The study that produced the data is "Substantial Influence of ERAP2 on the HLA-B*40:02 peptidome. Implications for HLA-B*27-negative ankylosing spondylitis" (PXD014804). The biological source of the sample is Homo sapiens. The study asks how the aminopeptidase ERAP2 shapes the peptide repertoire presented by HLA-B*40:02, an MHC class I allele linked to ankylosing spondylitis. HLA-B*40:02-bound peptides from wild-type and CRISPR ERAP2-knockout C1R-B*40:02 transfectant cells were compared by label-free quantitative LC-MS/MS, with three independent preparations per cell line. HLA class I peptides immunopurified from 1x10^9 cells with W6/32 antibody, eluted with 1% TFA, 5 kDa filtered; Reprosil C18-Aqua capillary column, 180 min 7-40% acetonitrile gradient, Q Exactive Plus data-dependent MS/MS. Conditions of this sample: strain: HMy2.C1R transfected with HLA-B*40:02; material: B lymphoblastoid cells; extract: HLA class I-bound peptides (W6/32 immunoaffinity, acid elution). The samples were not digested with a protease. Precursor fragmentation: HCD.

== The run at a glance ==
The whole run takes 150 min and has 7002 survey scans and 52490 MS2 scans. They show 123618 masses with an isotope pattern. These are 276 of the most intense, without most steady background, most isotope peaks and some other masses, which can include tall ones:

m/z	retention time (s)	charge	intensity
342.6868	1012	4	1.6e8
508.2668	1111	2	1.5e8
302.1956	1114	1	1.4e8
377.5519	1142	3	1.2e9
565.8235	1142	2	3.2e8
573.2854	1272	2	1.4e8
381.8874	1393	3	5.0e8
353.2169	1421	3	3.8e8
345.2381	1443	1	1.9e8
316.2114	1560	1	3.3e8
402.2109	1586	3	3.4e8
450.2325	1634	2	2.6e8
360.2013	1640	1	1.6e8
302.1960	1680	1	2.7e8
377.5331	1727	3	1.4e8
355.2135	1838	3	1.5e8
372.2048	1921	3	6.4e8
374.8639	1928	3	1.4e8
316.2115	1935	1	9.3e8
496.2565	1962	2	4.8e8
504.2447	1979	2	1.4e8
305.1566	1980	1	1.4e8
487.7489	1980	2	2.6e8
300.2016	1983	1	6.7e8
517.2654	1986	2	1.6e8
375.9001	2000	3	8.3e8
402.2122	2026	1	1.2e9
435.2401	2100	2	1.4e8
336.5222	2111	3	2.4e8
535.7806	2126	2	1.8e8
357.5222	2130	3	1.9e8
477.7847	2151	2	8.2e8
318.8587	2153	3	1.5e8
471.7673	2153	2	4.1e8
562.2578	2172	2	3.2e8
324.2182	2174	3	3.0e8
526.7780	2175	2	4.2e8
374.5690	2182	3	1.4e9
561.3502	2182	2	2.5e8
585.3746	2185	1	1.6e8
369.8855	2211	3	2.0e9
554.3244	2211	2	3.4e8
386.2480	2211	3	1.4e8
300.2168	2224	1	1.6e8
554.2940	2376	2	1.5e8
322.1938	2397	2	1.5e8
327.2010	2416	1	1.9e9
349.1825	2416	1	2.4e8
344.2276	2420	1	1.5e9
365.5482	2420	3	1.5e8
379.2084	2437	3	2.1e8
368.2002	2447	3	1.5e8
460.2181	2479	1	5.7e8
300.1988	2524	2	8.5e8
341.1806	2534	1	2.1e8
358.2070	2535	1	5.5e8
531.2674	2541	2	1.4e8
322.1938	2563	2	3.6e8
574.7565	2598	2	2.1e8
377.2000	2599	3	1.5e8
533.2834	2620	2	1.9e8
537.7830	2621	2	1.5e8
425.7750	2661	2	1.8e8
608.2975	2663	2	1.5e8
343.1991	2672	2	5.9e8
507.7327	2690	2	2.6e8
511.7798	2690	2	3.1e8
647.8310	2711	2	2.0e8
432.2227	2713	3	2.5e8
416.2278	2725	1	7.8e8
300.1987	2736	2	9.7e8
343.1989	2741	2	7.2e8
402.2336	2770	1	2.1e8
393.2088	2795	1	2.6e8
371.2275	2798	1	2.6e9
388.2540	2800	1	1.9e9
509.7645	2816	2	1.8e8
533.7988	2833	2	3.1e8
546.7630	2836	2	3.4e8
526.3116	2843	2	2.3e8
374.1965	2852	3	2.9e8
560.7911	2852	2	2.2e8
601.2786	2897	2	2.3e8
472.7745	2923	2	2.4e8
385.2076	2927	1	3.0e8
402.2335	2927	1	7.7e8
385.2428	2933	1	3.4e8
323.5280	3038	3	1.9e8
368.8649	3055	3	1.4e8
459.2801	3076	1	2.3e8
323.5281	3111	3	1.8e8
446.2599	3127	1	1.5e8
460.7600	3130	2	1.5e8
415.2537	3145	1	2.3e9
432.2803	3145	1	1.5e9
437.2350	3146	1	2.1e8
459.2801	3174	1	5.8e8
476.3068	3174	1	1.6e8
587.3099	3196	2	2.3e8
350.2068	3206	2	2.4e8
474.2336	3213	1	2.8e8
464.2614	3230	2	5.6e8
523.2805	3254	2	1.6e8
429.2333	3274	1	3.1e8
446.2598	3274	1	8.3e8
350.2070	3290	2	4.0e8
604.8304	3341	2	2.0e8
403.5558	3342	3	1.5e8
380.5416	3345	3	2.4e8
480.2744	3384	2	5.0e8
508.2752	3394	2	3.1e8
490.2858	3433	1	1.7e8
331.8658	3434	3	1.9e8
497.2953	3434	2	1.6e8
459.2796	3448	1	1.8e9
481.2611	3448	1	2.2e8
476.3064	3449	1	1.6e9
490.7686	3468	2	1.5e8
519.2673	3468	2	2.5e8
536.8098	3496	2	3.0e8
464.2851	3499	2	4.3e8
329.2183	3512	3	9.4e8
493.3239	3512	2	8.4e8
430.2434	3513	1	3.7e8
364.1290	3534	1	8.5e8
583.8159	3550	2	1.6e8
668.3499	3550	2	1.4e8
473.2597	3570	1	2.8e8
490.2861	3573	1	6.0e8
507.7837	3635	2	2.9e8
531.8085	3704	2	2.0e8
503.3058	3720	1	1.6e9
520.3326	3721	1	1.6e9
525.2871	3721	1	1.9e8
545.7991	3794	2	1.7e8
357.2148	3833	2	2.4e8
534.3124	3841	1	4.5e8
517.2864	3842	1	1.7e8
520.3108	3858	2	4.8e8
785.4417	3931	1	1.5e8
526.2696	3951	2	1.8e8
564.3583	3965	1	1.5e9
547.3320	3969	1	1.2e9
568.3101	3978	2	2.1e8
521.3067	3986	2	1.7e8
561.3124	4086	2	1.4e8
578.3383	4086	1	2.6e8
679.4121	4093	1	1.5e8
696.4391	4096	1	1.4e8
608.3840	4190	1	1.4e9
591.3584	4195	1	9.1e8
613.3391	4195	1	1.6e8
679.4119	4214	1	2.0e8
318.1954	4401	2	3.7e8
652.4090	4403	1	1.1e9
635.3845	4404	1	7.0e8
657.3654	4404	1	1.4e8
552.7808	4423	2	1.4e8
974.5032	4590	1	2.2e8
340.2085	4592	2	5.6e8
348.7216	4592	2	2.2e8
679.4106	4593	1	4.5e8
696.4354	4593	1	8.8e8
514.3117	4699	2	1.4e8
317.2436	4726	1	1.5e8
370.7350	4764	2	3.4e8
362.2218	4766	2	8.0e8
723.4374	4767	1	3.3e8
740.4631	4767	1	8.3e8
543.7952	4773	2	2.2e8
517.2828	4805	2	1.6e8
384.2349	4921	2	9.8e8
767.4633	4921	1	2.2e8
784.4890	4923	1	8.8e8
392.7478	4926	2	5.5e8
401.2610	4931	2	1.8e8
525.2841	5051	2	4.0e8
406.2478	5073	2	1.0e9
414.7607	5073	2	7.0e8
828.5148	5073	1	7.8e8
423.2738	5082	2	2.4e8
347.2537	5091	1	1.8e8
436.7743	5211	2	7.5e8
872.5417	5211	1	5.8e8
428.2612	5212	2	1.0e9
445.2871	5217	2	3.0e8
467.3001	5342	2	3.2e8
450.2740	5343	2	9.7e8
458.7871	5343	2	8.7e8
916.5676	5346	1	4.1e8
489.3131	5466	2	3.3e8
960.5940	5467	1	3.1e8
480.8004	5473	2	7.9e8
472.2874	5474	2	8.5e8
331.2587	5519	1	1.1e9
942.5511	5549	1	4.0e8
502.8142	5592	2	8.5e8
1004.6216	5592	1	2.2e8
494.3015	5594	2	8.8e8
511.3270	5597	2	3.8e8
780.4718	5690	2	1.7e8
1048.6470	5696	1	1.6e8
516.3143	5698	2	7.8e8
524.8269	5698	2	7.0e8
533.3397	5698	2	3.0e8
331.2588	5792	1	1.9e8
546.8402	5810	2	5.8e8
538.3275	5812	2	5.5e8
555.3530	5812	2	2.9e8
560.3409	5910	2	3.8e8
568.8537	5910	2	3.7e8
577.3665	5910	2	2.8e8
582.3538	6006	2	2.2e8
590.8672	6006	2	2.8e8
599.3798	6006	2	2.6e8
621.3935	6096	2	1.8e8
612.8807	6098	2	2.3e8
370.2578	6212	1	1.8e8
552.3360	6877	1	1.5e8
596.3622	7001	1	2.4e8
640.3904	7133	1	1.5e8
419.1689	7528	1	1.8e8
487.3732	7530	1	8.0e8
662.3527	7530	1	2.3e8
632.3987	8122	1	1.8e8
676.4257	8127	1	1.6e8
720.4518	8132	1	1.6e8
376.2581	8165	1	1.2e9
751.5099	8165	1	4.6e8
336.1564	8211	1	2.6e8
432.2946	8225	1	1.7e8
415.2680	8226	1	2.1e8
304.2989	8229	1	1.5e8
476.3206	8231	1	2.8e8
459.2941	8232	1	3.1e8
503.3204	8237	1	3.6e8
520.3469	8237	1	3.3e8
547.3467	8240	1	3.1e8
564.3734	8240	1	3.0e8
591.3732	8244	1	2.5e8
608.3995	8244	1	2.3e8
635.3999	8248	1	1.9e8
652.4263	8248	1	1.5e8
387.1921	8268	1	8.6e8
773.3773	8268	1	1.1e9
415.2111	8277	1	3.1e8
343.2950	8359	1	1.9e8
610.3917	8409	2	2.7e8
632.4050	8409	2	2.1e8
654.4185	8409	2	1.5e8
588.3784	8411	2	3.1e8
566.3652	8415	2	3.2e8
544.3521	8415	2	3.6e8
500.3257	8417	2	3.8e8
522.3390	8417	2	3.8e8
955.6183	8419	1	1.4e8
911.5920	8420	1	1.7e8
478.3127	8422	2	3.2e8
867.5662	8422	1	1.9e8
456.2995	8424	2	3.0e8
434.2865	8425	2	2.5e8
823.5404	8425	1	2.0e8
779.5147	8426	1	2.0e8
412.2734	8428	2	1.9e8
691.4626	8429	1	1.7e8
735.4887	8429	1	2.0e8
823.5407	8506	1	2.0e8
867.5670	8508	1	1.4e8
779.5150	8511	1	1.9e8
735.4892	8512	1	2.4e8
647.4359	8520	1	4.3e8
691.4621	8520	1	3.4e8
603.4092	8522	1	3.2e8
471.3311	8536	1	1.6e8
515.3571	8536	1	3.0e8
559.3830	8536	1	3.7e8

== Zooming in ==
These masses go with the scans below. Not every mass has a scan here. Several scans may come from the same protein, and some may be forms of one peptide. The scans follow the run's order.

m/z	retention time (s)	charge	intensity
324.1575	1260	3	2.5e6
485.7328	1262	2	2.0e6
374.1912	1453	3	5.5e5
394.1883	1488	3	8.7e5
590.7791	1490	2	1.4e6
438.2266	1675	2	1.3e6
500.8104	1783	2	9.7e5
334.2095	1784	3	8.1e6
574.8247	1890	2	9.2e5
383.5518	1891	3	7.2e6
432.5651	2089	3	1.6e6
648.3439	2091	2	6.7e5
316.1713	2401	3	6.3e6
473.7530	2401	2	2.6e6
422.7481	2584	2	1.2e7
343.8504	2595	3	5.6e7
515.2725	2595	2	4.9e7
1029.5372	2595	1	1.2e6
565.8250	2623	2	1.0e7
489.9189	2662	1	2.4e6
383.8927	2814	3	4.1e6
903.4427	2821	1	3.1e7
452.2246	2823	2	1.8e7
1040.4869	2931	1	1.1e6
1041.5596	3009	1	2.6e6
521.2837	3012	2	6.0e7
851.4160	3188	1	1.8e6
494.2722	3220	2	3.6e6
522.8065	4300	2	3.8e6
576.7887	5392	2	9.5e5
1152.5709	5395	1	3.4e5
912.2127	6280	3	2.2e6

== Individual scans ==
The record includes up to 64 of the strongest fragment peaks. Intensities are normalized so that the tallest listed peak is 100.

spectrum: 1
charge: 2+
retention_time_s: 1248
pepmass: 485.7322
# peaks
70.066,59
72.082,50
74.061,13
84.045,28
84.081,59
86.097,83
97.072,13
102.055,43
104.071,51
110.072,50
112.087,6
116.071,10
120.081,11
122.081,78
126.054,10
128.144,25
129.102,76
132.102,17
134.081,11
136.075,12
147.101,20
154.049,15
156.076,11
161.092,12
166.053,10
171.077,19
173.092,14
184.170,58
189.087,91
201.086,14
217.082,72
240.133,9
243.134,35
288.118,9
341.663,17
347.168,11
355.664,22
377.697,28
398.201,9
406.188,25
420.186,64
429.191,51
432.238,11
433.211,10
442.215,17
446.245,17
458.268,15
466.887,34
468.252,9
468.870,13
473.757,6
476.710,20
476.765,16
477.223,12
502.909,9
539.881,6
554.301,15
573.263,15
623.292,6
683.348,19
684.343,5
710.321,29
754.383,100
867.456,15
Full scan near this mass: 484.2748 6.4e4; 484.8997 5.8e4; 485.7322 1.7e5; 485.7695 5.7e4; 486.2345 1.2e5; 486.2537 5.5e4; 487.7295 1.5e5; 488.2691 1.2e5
Possible sequences:
* SEAERHEL (0.99)
Assigned peaks: 754.383 y6 | 189.087 a2 | 86.097 immonium L/I | 217.082 b2 | 420.186 b7++ | 110.072 immonium H | 102.055 immonium E | 243.134 y2-H2O | 710.321 b6 | 377.697 y6++ | 84.045 immonium E-H2O | 355.664 b6++ | 683.348 y5 | 442.215 y7++ | 132.102 y1 | 573.263 b5 | 554.301 y4 | 173.092 int EA-CO | 201.086 int EA | 477.223 precursor-NH3++ | 433.211 y7-H2O++ | 398.201 y3 | 288.118 b3 | 112.087 immonium R-NH3

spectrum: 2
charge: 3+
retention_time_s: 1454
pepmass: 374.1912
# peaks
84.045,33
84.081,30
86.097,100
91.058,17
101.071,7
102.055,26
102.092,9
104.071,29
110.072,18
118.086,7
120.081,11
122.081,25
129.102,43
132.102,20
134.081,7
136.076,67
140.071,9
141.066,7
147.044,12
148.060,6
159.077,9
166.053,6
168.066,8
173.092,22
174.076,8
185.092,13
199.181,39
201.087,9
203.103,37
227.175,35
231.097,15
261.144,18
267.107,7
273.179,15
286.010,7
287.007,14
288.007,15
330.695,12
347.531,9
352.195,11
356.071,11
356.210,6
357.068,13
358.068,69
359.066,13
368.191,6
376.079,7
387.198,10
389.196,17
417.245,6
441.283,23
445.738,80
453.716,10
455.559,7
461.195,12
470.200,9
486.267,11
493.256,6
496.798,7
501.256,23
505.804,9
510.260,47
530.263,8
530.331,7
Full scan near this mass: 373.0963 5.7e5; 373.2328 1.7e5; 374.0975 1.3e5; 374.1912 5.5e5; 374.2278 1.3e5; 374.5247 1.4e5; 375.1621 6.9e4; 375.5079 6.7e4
Possible sequences:
* TETEDRRTL (0.99)
Assigned peaks: 86.097 immonium L/I | 445.738 y7++ | 510.260 y8++ | 203.103 a2 | 84.045 immonium E-H2O | 102.055 immonium E | 501.256 y8-H2O++ | 132.102 y1 | 231.097 b2 | 273.179 y4++ | 330.695 y5++ | 368.191 precursor-H2O+++

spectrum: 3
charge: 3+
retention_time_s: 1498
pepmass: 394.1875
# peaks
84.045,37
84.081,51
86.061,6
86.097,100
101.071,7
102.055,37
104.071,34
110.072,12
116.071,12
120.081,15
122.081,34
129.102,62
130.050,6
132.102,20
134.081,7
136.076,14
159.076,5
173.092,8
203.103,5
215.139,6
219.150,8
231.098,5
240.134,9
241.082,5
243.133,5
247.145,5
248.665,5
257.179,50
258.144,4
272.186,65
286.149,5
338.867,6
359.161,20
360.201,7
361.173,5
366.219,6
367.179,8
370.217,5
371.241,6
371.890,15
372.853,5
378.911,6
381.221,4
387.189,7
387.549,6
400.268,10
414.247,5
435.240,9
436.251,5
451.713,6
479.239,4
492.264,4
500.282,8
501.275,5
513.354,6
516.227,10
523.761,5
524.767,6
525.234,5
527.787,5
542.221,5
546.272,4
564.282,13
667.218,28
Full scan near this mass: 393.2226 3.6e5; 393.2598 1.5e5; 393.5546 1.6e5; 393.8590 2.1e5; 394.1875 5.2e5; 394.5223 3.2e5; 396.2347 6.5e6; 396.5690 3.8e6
Possible sequences:
* KEEETERM(ox)L (0.99)
Assigned peaks: 86.097 immonium L/I | 84.081 immonium K-NH3 | 84.045 immonium E-H2O | 102.055 immonium E | 132.102 y1 | 564.282 y4 | 516.227 b4 | 435.240 y3 | 240.134 b2-H2O | 500.282 y4-CH4SO | 387.189 b3 | 371.241 y3-CH4SO | 215.139 y2-CH4SO | 451.713 b7++ | 525.234 b8++ | 546.272 y4-H2O | 258.144 b2

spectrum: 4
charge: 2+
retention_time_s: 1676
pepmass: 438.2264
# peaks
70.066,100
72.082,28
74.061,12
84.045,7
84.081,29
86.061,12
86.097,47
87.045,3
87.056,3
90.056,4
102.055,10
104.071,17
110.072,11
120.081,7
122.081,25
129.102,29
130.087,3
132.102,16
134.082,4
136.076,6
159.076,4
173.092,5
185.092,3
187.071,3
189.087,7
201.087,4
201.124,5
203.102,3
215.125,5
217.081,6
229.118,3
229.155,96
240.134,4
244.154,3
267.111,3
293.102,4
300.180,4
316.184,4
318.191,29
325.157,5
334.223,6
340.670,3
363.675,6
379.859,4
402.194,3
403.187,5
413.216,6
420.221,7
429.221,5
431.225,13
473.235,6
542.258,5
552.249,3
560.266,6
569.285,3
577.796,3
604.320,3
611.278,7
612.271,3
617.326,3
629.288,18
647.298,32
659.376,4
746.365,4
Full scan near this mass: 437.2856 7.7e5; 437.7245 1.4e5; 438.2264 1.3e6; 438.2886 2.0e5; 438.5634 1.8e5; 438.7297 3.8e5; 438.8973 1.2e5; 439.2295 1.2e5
Possible sequences:
* SEKGASSPL (0.99)
Assigned peaks: 70.066 immonium P | 229.155 y2 | 86.097 immonium L/I | 647.298 b7 | 84.081 immonium K-NH3 | 629.288 b7-H2O | 132.102 y1 | 102.055 immonium E | 189.087 a2 | 84.045 immonium E-H2O | 217.081 b2 | 560.266 b6 | 473.235 b5 | 363.675 b8-H2O++ | 429.221 precursor-H2O++ | 542.258 b6-H2O | 659.376 y7 | 159.076 int AS | 316.184 y3 | 185.092 int SP | 402.194 b4

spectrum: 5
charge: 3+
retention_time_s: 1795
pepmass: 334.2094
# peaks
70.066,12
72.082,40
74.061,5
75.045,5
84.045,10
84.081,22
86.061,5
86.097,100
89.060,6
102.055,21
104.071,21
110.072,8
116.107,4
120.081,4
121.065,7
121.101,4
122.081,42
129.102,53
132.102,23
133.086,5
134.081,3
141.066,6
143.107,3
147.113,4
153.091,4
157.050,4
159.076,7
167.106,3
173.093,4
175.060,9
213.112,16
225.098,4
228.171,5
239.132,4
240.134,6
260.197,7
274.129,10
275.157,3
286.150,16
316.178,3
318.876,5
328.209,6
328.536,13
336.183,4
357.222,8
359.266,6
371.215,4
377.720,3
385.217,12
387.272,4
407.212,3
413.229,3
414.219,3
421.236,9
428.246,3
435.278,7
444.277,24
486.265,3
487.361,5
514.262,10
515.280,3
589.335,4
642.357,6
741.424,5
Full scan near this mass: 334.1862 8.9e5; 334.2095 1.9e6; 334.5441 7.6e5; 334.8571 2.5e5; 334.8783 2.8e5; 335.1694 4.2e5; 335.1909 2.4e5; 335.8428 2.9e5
Possible sequences:
* REVEKVKL (0.99)
Assigned peaks: 86.097 immonium L/I | 72.082 immonium V | 132.102 y1 | 84.081 immonium K-NH3 | 102.055 immonium E | 286.150 b2 | 328.536 precursor-NH3+++ | 385.217 b3 | 84.045 immonium E-H2O | 514.262 b4 | 357.222 a3 | 260.197 y2 | 359.266 y3 | 642.357 b5 | 328.209 precursor-H2O+++ | 487.361 y4 | 741.424 b6 | 371.215 b6++ | 486.265 a4

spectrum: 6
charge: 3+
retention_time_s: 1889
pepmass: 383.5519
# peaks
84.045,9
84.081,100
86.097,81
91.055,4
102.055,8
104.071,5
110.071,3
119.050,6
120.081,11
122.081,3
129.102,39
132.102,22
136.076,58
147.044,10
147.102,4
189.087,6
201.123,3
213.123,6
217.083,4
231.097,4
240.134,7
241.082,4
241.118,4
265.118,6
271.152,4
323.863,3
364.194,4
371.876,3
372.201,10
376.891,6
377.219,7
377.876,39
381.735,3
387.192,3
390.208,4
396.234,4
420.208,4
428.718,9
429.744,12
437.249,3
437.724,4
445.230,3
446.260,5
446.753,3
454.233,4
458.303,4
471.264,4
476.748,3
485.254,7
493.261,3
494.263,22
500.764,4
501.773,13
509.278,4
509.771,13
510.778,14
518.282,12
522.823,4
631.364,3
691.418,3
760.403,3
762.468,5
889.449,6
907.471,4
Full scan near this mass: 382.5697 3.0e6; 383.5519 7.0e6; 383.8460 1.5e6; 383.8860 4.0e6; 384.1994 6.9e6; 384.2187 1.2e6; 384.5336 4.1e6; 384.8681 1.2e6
Possible sequences:
* KEEAFRQKL (0.99)
Assigned peaks: 84.081 immonium K-NH3 | 86.097 immonium L/I | 377.876 precursor-NH3+++ | 132.102 y1 | 510.778 y8++ | 501.773 y8-H2O++ | 120.081 immonium F | 372.201 b6-H2O++ | 84.045 immonium E-H2O | 102.055 immonium E | 240.134 b2-H2O | 889.449 b7 | 762.468 y6 | 446.260 y7++ | 509.278 b8++ | 241.118 b2-NH3 | 500.764 b8-NH3++ | 445.230 b7++ | 387.192 b3 | 437.249 y7-H2O++ | 691.418 y5 | 381.735 y6++

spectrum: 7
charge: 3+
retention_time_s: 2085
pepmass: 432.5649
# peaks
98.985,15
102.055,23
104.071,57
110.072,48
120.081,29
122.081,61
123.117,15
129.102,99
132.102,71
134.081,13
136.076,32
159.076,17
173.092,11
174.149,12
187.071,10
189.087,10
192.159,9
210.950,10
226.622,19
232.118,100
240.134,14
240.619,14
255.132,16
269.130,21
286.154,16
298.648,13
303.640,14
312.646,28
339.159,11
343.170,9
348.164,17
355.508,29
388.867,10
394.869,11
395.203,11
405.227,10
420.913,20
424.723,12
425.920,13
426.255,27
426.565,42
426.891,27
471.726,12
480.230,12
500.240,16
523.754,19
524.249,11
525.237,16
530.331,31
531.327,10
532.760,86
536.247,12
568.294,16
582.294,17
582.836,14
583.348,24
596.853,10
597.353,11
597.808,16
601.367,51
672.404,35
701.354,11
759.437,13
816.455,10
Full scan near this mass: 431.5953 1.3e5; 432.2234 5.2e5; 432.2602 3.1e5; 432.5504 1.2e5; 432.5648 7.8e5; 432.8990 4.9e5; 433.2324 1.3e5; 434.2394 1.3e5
Possible sequences:
* GERHGSAAERLL (0.99)
Assigned peaks: 132.102 y1 | 601.367 y5 | 110.072 immonium H | 426.565 precursor-H2O+++ | 672.404 y6 | 530.331 y4 | 312.646 b6++ | 426.891 precursor-NH3+++ | 102.055 immonium E | 269.130 b5++ | 348.164 b7++ | 159.076 a2 | 240.619 b4++ | 303.640 b6-H2O++ | 759.437 y7 | 480.230 b4 | 339.159 b7-H2O++ | 816.455 y8 | 187.071 b2 | 343.170 b3

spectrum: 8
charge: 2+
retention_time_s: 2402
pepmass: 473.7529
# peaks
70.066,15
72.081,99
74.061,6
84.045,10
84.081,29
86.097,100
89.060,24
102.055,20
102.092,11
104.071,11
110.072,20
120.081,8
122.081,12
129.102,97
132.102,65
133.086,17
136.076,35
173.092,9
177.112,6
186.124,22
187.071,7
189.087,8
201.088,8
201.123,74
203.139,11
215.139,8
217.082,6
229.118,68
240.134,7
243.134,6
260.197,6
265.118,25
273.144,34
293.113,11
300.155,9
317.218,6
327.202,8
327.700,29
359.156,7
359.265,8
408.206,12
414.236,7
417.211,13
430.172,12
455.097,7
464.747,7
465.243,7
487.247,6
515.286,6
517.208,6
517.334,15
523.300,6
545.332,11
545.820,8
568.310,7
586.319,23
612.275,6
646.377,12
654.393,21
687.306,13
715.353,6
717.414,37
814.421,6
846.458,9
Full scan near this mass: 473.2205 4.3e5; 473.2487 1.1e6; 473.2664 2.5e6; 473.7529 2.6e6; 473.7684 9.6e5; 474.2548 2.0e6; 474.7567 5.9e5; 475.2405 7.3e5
Possible sequences:
* YEHSLGKL (0.99)
Assigned peaks: 86.097 immonium L/I | 132.102 y1 | 136.076 immonium Y | 327.700 y6++ | 84.081 immonium K-NH3 | 265.118 a2 | 654.393 y6 | 102.055 immonium E | 110.072 immonium H | 517.334 y5 | 687.306 b6 | 408.206 b7++ | 430.172 b3 | 293.113 b2 | 84.045 immonium E-H2O | 464.747 precursor-H2O++ | 465.243 precursor-NH3++ | 317.218 y3 | 612.275 b5-H2O | 260.197 y2 | 517.208 b4
Probable second peptide in the scan: VEATGEKVL/2 at m/z 473.27, with 229.118 b2 | 300.155 b3 | 359.265 y3 | 545.332 y5 | 646.377 y6 | 717.414 y7 | 846.458 y8

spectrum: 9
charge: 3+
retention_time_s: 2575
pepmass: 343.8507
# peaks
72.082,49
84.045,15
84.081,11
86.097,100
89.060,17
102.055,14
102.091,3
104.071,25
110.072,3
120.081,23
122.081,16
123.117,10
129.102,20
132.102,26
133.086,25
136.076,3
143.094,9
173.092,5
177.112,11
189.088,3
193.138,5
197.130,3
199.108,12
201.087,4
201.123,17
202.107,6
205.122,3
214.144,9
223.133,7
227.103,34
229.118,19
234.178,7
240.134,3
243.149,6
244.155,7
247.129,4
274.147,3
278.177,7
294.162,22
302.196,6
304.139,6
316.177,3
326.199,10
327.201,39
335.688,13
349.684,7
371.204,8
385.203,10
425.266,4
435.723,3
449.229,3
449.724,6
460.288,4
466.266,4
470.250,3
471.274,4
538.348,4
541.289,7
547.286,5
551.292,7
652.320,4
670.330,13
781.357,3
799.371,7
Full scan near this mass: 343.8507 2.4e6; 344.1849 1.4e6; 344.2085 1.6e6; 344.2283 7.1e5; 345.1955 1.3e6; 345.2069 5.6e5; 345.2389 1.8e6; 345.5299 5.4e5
Possible sequences:
* VEKGHFAEL (0.98)
Assigned peaks: 86.097 immonium L/I | 72.082 immonium V | 132.102 y1 | 120.081 immonium F | 229.118 b2 | 201.123 a2 | 84.045 immonium E-H2O | 102.055 immonium E | 199.108 b4-NH3++ | 84.081 immonium K-NH3 | 385.203 b7++ | 551.292 b5 | 349.684 b6++ | 449.724 b8++ | 110.072 immonium H | 470.250 int KGHF

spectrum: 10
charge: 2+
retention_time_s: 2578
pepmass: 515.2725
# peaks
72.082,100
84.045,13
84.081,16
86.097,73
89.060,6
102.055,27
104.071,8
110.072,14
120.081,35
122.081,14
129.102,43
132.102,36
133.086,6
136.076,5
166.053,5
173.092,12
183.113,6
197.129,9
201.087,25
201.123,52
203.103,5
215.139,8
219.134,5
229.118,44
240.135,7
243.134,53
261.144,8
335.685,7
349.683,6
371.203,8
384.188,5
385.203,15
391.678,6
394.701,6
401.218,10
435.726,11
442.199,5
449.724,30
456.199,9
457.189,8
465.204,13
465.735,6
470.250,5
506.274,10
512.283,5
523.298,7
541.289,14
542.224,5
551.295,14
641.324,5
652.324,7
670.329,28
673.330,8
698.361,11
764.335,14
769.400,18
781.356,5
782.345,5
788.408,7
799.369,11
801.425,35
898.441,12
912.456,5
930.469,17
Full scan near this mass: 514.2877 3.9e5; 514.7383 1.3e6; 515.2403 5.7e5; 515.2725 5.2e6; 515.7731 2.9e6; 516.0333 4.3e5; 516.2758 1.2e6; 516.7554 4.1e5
Same neutral mass as scan 9, in a different charge state and at about the same time. The peaks in common include that scan's b2, b5, b6++, b7++, b8++ and y1.
Possible sequences:
* VEKGHFAEL (0.99)
Assigned peaks: 72.082 immonium V | 86.097 immonium L/I | 243.134 y2-H2O | 201.123 a2 | 229.118 b2 | 132.102 y1 | 120.081 immonium F | 801.425 y7 | 449.724 b8++ | 102.055 immonium E | 201.087 int AE | 769.400 b7 | 930.469 y8 | 84.081 immonium K-NH3 | 385.203 b7++ | 110.072 immonium H | 551.295 b5 | 84.045 immonium E-H2O | 173.092 int AE-CO | 898.441 b8 | 698.361 b6 | 401.218 y7++ | 261.144 y2 | 673.330 y6 | 523.298 a5 | 349.683 b6++ | 465.735 y8++ | 470.250 int KGHF | 912.456 y8-H2O

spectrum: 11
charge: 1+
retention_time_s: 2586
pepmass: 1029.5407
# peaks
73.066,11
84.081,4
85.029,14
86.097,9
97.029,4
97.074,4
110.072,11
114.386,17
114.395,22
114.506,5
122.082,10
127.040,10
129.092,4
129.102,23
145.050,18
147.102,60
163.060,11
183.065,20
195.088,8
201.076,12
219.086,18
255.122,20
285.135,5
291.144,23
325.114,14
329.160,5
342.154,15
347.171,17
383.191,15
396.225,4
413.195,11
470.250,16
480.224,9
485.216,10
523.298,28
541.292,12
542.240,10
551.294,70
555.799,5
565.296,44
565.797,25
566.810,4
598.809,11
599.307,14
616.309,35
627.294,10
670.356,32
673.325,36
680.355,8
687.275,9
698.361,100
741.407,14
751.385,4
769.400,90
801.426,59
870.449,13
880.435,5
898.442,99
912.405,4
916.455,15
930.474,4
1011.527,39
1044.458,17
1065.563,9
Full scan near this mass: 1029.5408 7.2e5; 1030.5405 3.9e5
Same neutral mass as scan 10, at another charge and at about the same time. Shared peaks include that scan's b5, b6, b7, b8, y6, y7 and y8.
Possible sequences:
* VEKGHFAEL (0.99)
Assigned peaks: 698.361 b6 | 898.442 b8 | 769.400 b7 | 551.294 b5 | 801.426 y7 | 1011.527 precursor-H2O | 673.325 y6 | 616.309 y5 | 523.298 a5 | 470.250 int KGHF | 342.154 int GHF | 741.407 a7 | 870.449 a8 | 413.195 int GHFA | 110.072 immonium H | 485.216 int HFAE | 86.097 immonium L/I | 680.355 b6-H2O | 195.088 int GH | 285.135 int HF | 880.435 b8-H2O | 84.081 immonium K-NH3 | 751.385 b7-H2O | 930.474 y8 | 396.225 b4-H2O

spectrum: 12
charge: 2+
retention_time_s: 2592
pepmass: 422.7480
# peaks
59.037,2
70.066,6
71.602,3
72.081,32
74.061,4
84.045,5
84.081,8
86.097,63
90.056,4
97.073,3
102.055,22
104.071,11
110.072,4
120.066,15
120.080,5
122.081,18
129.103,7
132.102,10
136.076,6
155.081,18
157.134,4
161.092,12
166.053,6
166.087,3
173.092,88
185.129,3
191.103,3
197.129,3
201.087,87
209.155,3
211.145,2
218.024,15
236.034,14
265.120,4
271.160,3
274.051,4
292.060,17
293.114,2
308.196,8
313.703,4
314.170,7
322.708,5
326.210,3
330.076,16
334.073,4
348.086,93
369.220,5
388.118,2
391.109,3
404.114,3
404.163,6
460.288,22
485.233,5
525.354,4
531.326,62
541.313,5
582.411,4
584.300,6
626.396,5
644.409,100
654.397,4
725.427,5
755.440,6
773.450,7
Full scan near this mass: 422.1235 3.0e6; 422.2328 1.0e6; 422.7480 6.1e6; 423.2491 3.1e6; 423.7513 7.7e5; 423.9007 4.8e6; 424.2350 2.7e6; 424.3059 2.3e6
Possible sequences:
* AELARIAT (0.99)
Assigned peaks: 644.409 y6 | 173.092 a2 | 201.087 b2 | 86.097 immonium L/I | 531.326 y5 | 102.055 y1-H2O | 460.288 y4 | 120.066 y1 | 314.170 b3 | 773.450 y7 | 755.440 y7-H2O | 322.708 y6++ | 725.427 b7 | 541.313 b5 | 626.396 y6-H2O | 84.045 immonium E-H2O | 74.061 immonium T | 313.703 y6-H2O++ | 157.134 int LA-CO | 654.397 b6 | 185.129 int LA | 191.103 y2 | 271.160 b5++

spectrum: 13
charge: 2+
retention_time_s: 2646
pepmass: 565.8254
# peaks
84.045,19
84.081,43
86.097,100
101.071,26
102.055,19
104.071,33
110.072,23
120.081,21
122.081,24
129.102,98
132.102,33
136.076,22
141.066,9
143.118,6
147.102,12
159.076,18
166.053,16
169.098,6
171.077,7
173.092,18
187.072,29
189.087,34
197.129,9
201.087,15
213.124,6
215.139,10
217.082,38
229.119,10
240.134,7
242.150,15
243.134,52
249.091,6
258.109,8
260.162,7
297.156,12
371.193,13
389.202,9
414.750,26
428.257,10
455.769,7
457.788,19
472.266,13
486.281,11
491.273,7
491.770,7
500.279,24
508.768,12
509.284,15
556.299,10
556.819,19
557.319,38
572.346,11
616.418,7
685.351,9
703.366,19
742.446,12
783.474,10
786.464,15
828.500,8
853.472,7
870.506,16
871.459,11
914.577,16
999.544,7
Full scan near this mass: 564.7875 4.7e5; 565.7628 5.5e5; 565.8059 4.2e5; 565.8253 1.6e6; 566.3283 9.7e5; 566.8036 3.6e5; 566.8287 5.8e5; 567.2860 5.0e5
Possible sequences:
* SEKKVGIQEL (0.99)
Assigned peaks: 86.097 immonium L/I | 243.134 y2-H2O | 84.081 immonium K-NH3 | 557.319 precursor-NH3++ | 217.082 b2 | 189.087 a2 | 132.102 y1 | 101.071 immonium Q | 500.279 b9++ | 556.819 precursor-H2O++ | 102.055 immonium E | 84.045 immonium E-H2O | 457.788 y8++ | 870.506 b8 | 914.577 y8 | 786.464 y7 | 371.193 y3-H2O | 742.446 b7 | 572.346 b5 | 389.202 y3 | 491.770 b9-NH3++ | 999.544 b9 | 853.472 b8-NH3 | 491.273 b9-H2O++

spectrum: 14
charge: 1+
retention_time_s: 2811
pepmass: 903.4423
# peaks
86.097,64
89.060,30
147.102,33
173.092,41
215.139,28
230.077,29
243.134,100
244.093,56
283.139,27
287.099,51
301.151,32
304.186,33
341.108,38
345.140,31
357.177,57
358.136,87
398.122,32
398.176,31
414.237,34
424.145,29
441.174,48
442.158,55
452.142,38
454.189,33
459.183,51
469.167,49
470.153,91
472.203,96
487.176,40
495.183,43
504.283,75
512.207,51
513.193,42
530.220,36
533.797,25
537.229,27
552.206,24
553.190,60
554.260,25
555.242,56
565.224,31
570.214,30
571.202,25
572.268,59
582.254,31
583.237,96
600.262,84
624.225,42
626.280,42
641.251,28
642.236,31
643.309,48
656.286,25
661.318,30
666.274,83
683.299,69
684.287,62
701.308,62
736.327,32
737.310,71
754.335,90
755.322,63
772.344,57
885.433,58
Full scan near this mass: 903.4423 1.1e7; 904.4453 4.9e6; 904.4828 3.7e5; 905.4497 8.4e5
Possible sequences:
* LENDGATAL (0.99)
Assigned peaks: 243.134 b2 | 472.203 b4 | 583.237 b6-NH3 | 754.335 b8-H2O | 358.136 int NDGA | 600.262 b6 | 683.299 b7-H2O | 86.097 immonium L/I | 755.322 b8-NH3 | 684.287 b7-NH3 | 701.308 b7 | 572.268 a6 | 885.433 precursor-H2O | 357.177 b3 | 772.344 b8 | 244.093 int EN | 287.099 int NDG | 643.309 y7-H2O | 173.092 int AT | 414.237 y5-H2O | 304.186 y3 | 454.189 b4-H2O | 301.151 int GATA | 582.254 b6-H2O | 345.140 int DGAT | 661.318 y7 | 230.077 int ND | 215.139 a2

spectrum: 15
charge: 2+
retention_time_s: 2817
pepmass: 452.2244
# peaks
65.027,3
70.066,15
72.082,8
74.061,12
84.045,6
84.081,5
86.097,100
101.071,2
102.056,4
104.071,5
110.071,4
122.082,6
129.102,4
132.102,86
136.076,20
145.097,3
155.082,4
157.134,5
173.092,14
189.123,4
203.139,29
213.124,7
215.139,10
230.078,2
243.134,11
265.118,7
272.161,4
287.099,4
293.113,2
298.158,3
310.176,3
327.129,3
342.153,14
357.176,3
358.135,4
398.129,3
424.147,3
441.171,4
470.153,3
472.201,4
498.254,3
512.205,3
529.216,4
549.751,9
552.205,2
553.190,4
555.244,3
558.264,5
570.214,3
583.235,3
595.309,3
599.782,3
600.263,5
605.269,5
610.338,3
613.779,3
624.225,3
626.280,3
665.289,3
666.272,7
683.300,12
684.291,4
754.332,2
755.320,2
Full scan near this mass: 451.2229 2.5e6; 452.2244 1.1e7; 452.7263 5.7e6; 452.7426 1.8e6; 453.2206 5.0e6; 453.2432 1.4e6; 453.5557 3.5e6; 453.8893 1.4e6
Same neutral mass as scan 14, in a different charge state and at about the same time. Shared peaks include that scan's b2, b3, b4 and b6.
Possible sequences:
* LENDGATAL (0.99)
Assigned peaks: 86.097 immonium L/I | 132.102 y1 | 203.139 y2 | 173.092 int AT | 74.061 immonium T | 683.300 b7-H2O | 243.134 b2 | 215.139 a2 | 84.045 immonium E-H2O | 600.263 b6 | 358.135 int NDGA | 155.082 int AT-H2O | 287.099 int NDG | 472.201 b4 | 102.056 immonium E | 145.097 int AT-CO | 583.235 b6-NH3 | 357.176 b3 | 754.332 b8-H2O | 755.320 b8-NH3 | 230.078 int ND

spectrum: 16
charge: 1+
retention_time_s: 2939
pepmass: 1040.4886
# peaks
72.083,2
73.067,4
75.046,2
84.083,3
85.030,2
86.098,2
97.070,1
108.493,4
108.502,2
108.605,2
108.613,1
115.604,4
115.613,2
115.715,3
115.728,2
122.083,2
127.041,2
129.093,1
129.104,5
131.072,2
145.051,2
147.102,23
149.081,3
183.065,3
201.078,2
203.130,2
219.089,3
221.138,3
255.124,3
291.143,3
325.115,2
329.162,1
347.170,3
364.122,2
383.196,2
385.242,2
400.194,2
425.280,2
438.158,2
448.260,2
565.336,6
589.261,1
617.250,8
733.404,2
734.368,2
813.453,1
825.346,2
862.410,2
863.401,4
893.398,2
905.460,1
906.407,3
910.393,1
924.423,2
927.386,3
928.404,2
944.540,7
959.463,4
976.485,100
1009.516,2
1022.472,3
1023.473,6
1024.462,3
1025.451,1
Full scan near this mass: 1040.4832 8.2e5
Possible sequences:
* NERFTNM(ox)L (0.60)
* none of these (0.40)
Assigned peaks: 976.485 precursor-CH4SO | 1023.473 precursor-NH3 | 1022.472 precursor-H2O | 400.194 b3 | 733.404 y6-CH4SO | 86.098 immonium L/I

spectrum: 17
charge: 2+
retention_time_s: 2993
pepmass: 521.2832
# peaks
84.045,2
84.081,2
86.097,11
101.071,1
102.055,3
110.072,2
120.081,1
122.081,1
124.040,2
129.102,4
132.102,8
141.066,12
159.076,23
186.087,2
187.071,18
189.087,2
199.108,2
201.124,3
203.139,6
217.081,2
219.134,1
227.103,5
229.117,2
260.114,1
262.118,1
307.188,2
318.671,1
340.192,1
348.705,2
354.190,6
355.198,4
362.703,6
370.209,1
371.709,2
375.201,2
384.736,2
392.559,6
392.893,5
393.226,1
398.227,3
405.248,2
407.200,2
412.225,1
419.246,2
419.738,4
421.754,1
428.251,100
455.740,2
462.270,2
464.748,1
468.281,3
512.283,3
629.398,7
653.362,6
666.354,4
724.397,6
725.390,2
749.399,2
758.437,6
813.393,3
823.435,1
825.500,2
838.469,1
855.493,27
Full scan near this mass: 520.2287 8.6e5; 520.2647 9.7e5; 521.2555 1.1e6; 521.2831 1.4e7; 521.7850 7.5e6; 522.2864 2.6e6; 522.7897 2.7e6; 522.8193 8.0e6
Possible sequences:
* GEPEKLGQAL (0.99)
Assigned peaks: 428.251 y8++ | 855.493 y8 | 159.076 a2 | 187.071 b2 | 86.097 immonium L/I | 132.102 y1 | 629.398 y6 | 758.437 y7 | 203.139 y2 | 653.362 int PEKLGQ | 227.103 int EP | 419.738 y8-NH3++ | 355.198 int PEK | 468.281 int PEKL | 102.055 immonium E | 84.045 immonium E-H2O | 419.246 y8-H2O++ | 199.108 int EP-CO | 455.740 b9++ | 84.081 immonium K-NH3 | 186.087 int GQ | 318.671 b6-H2O++ | 370.209 y4-H2O | 838.469 y8-NH3 | 101.071 immonium Q

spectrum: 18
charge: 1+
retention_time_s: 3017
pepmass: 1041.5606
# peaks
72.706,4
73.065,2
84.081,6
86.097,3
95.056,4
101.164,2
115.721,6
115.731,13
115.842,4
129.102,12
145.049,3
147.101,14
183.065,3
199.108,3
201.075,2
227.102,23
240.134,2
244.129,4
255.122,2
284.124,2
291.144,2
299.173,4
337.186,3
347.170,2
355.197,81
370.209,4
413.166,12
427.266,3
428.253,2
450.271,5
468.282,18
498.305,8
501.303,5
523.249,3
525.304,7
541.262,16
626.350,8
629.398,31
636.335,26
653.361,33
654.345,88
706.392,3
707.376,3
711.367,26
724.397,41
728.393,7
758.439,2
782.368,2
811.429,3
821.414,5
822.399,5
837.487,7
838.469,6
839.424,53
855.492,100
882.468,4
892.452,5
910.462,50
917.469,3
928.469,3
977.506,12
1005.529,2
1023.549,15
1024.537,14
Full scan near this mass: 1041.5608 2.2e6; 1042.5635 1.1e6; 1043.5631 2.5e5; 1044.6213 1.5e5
The same neutral mass as scan 17, at another charge and at about the same time. Recurring here: that scan's y6, y7 and y8.
Possible sequences:
* GEPEKLGQAL (0.99)
Assigned peaks: 855.492 y8 | 654.345 b6 | 355.197 int PEK | 839.424 b8 | 910.462 b9 | 653.361 int PEKLGQ | 629.398 y6 | 636.335 b6-H2O | 711.367 b7 | 227.102 int EP | 468.282 int PEKL | 541.262 b5 | 1023.549 precursor-H2O | 1024.537 precursor-NH3 | 413.166 b4 | 626.350 a6 | 525.304 int PEKLG | 837.487 y8-H2O | 838.469 y8-NH3 | 84.081 immonium K-NH3 | 822.399 b8-NH3 | 501.303 y5 | 892.452 b9-H2O | 821.414 b8-H2O | 882.468 a9 | 370.209 y4-H2O | 299.173 int LGQ | 86.097 immonium L/I | 337.186 int PEK-H2O | 199.108 int EP-CO | 427.266 int KLGQ | 811.429 a8 | 523.249 b5-H2O | 428.253 int EKLG | 284.124 b3 | 758.439 y7

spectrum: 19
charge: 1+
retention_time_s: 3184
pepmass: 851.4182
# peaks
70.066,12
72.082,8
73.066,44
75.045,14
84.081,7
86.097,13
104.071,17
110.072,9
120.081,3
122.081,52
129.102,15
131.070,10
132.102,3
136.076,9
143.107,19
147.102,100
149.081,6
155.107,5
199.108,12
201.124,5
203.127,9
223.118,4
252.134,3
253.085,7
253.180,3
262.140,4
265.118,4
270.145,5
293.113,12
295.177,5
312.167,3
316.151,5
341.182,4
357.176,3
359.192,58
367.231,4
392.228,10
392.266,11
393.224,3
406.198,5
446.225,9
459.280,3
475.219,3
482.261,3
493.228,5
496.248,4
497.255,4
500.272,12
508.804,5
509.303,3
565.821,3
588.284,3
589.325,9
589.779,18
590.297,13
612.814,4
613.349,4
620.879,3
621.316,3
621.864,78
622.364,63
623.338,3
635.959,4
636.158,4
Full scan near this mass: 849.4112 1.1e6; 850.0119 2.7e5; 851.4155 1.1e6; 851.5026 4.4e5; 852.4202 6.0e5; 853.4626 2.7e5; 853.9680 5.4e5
Possible sequences:
* YELSPTAA (0.98)
Assigned peaks: 359.192 y4 | 86.097 immonium L/I | 70.066 immonium P | 293.113 b2 | 446.225 y5 | 136.076 immonium Y | 493.228 b4 | 406.198 b3 | 341.182 y4-H2O | 265.118 a2 | 262.140 y3 | 475.219 b4-H2O

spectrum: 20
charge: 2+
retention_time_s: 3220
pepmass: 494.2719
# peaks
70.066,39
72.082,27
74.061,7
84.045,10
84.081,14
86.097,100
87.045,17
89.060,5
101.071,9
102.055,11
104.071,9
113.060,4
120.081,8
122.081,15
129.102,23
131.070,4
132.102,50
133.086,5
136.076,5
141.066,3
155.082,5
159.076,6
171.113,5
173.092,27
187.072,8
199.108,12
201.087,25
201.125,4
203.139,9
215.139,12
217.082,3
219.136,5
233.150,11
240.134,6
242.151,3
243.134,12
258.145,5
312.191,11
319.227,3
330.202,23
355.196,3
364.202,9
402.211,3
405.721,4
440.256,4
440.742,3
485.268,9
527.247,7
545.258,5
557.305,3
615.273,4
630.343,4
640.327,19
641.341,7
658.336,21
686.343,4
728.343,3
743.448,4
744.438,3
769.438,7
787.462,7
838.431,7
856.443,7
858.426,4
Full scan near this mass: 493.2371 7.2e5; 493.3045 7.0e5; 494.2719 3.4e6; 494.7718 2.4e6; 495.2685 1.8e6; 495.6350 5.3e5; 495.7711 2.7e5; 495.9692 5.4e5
Possible sequences:
* AEEKSIPTL (0.99)
Assigned peaks: 86.097 immonium L/I | 132.102 y1 | 70.066 immonium P | 173.092 a2 | 201.087 b2 | 330.202 y3 | 658.336 b6 | 640.327 b6-H2O | 84.081 immonium K-NH3 | 215.139 y2-H2O | 199.108 int PT | 312.191 y3-H2O | 102.055 immonium E | 233.150 y2 | 84.045 immonium E-H2O | 485.268 precursor-H2O++ | 838.431 b8-H2O | 527.247 b5-H2O | 787.462 y7 | 856.443 b8 | 74.061 immonium T | 240.134 int EK-H2O | 171.113 int PT-CO | 545.258 b5 | 258.145 int EK | 630.343 a6 | 201.125 int SI

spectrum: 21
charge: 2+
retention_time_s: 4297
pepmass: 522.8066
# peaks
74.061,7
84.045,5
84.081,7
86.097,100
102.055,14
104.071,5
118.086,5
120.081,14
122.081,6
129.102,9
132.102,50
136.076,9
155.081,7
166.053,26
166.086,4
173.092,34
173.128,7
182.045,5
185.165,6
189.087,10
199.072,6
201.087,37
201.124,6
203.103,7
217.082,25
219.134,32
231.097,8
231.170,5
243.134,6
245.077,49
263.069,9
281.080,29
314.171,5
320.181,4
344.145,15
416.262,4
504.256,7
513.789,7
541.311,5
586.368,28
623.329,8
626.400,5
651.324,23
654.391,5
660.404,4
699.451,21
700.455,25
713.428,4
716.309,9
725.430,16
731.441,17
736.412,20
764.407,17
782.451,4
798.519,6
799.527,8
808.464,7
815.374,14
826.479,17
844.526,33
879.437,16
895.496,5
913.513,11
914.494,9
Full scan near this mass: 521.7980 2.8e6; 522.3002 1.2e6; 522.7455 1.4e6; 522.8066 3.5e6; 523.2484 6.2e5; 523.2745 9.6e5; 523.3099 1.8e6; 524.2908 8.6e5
Relative to scan 12, this peptide measures about 200.12 Da heavier. Recurring here: scan 12's b2, b3, b5, b6 and b7. Shifted by that mass: scan 12's y1 to 320.181 (y3 here), y4 to 660.404 (y6 here), y5 to 731.441 (y7 here), y6 to 844.526 (y8 here).
Possible sequences:
* AELARIATSL (0.99)
Assigned peaks: 86.097 immonium L/I | 132.102 y1 | 201.087 b2 | 173.092 a2 | 844.526 y8 | 219.134 y2 | 826.479 b8 | 731.441 y7 | 725.430 b7 | 102.055 immonium E | 913.513 b9 | 189.087 int TS | 808.464 b8-H2O | 74.061 immonium T | 201.124 y2-H2O | 243.134 int EL | 314.171 b3 | 654.391 b6 | 626.400 a6 | 84.045 immonium E-H2O | 541.311 b5 | 895.496 b9-H2O | 713.428 y7-H2O | 320.181 y3 | 660.404 y6

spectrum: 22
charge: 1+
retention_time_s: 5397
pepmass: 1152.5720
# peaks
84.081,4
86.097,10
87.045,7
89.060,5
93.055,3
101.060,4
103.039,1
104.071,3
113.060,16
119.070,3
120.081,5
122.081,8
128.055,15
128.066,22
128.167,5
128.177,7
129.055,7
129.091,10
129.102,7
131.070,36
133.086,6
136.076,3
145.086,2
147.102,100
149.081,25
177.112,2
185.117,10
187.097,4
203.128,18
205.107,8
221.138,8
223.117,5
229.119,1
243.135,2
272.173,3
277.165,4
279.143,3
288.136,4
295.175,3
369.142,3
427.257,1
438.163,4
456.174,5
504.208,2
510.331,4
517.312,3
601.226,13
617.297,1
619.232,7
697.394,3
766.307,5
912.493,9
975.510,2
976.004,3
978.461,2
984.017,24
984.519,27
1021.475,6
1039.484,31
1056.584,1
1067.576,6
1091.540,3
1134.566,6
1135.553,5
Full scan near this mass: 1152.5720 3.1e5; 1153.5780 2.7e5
Possible sequences:
* (pyro)-QEQSYFVRL (0.99)
Assigned peaks: 601.226 b5-H2O | 86.097 immonium L/I | 912.493 y7 | 619.232 b5 | 1021.475 b8 | 1134.566 precursor-H2O | 766.307 b6 | 120.081 immonium F | 1135.553 precursor-NH3 | 456.174 b4 | 438.163 b4-H2O | 136.076 immonium Y | 517.312 y4-NH3 | 697.394 y5 | 369.142 b3

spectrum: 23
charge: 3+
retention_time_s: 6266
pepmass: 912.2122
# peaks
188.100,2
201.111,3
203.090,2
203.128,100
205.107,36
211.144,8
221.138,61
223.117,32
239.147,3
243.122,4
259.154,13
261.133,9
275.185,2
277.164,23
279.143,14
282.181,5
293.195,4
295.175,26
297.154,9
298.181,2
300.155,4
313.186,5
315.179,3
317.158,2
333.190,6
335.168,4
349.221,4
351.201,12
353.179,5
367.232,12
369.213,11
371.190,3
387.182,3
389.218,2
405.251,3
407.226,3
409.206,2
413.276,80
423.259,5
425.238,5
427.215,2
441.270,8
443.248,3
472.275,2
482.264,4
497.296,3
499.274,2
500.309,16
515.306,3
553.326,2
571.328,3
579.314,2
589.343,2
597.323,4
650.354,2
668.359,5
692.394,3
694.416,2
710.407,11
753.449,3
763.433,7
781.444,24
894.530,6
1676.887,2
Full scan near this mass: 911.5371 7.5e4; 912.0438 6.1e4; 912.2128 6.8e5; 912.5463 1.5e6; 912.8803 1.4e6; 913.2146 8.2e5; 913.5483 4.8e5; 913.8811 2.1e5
Possible sequences: no peptide assigned

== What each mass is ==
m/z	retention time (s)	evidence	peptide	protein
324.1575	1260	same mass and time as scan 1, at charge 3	SEAERHEL	ERGIC3
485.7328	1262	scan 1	SEAERHEL	ERGIC3
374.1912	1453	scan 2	TETEDRRTL	CRYBG3
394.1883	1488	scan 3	KEEETERM(ox)L	DIS3
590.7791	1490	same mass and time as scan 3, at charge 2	KEEETERM(ox)L	DIS3
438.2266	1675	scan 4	SEKGASSPL	NOMO2 (or a close relative)
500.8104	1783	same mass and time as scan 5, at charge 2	REVEKVKL	NUP62
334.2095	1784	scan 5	REVEKVKL	NUP62
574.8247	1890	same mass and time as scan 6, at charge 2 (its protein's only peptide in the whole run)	KEEAFRQKL	HNF1B (rests on one peptide)
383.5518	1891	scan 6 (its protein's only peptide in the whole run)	KEEAFRQKL	HNF1B (rests on one peptide)
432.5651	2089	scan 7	GERHGSAAERLL	SF3B4
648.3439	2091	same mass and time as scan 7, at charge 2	GERHGSAAERLL	SF3B4
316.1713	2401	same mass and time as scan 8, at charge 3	YEHSLGKL	PLIN3
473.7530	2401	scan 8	YEHSLGKL	PLIN3
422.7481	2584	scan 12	AELARIAT	PLIN3
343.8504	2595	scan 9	VEKGHFAEL	DDX24
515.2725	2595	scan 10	VEKGHFAEL	DDX24
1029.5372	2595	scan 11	VEKGHFAEL	DDX24
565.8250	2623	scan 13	SEKKVGIQEL	RPF1
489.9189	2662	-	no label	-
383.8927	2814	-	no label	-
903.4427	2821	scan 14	LENDGATAL	RANGAP1
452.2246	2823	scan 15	LENDGATAL	RANGAP1
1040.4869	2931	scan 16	NERFTNM(ox)L (uncertain)	CHTOP, if the peptide is right
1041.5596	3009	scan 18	GEPEKLGQAL	HDLBP
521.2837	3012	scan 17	GEPEKLGQAL	HDLBP
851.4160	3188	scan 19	YELSPTAA	PSMB2
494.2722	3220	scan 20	AEEKSIPTL	RCC1
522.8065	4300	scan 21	AELARIATSL	PLIN3
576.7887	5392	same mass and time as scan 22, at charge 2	(pyro)-QEQSYFVRL	PLIN3
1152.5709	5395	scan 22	(pyro)-QEQSYFVRL	PLIN3
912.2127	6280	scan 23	no label	-

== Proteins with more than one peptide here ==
- Scans 8, 12, 21 and 22: 4 peptides of Perilipin-3 (PLIN3, O60664). These scans cover residues 209-218, 231-239 and 251-258 of its 434 residues.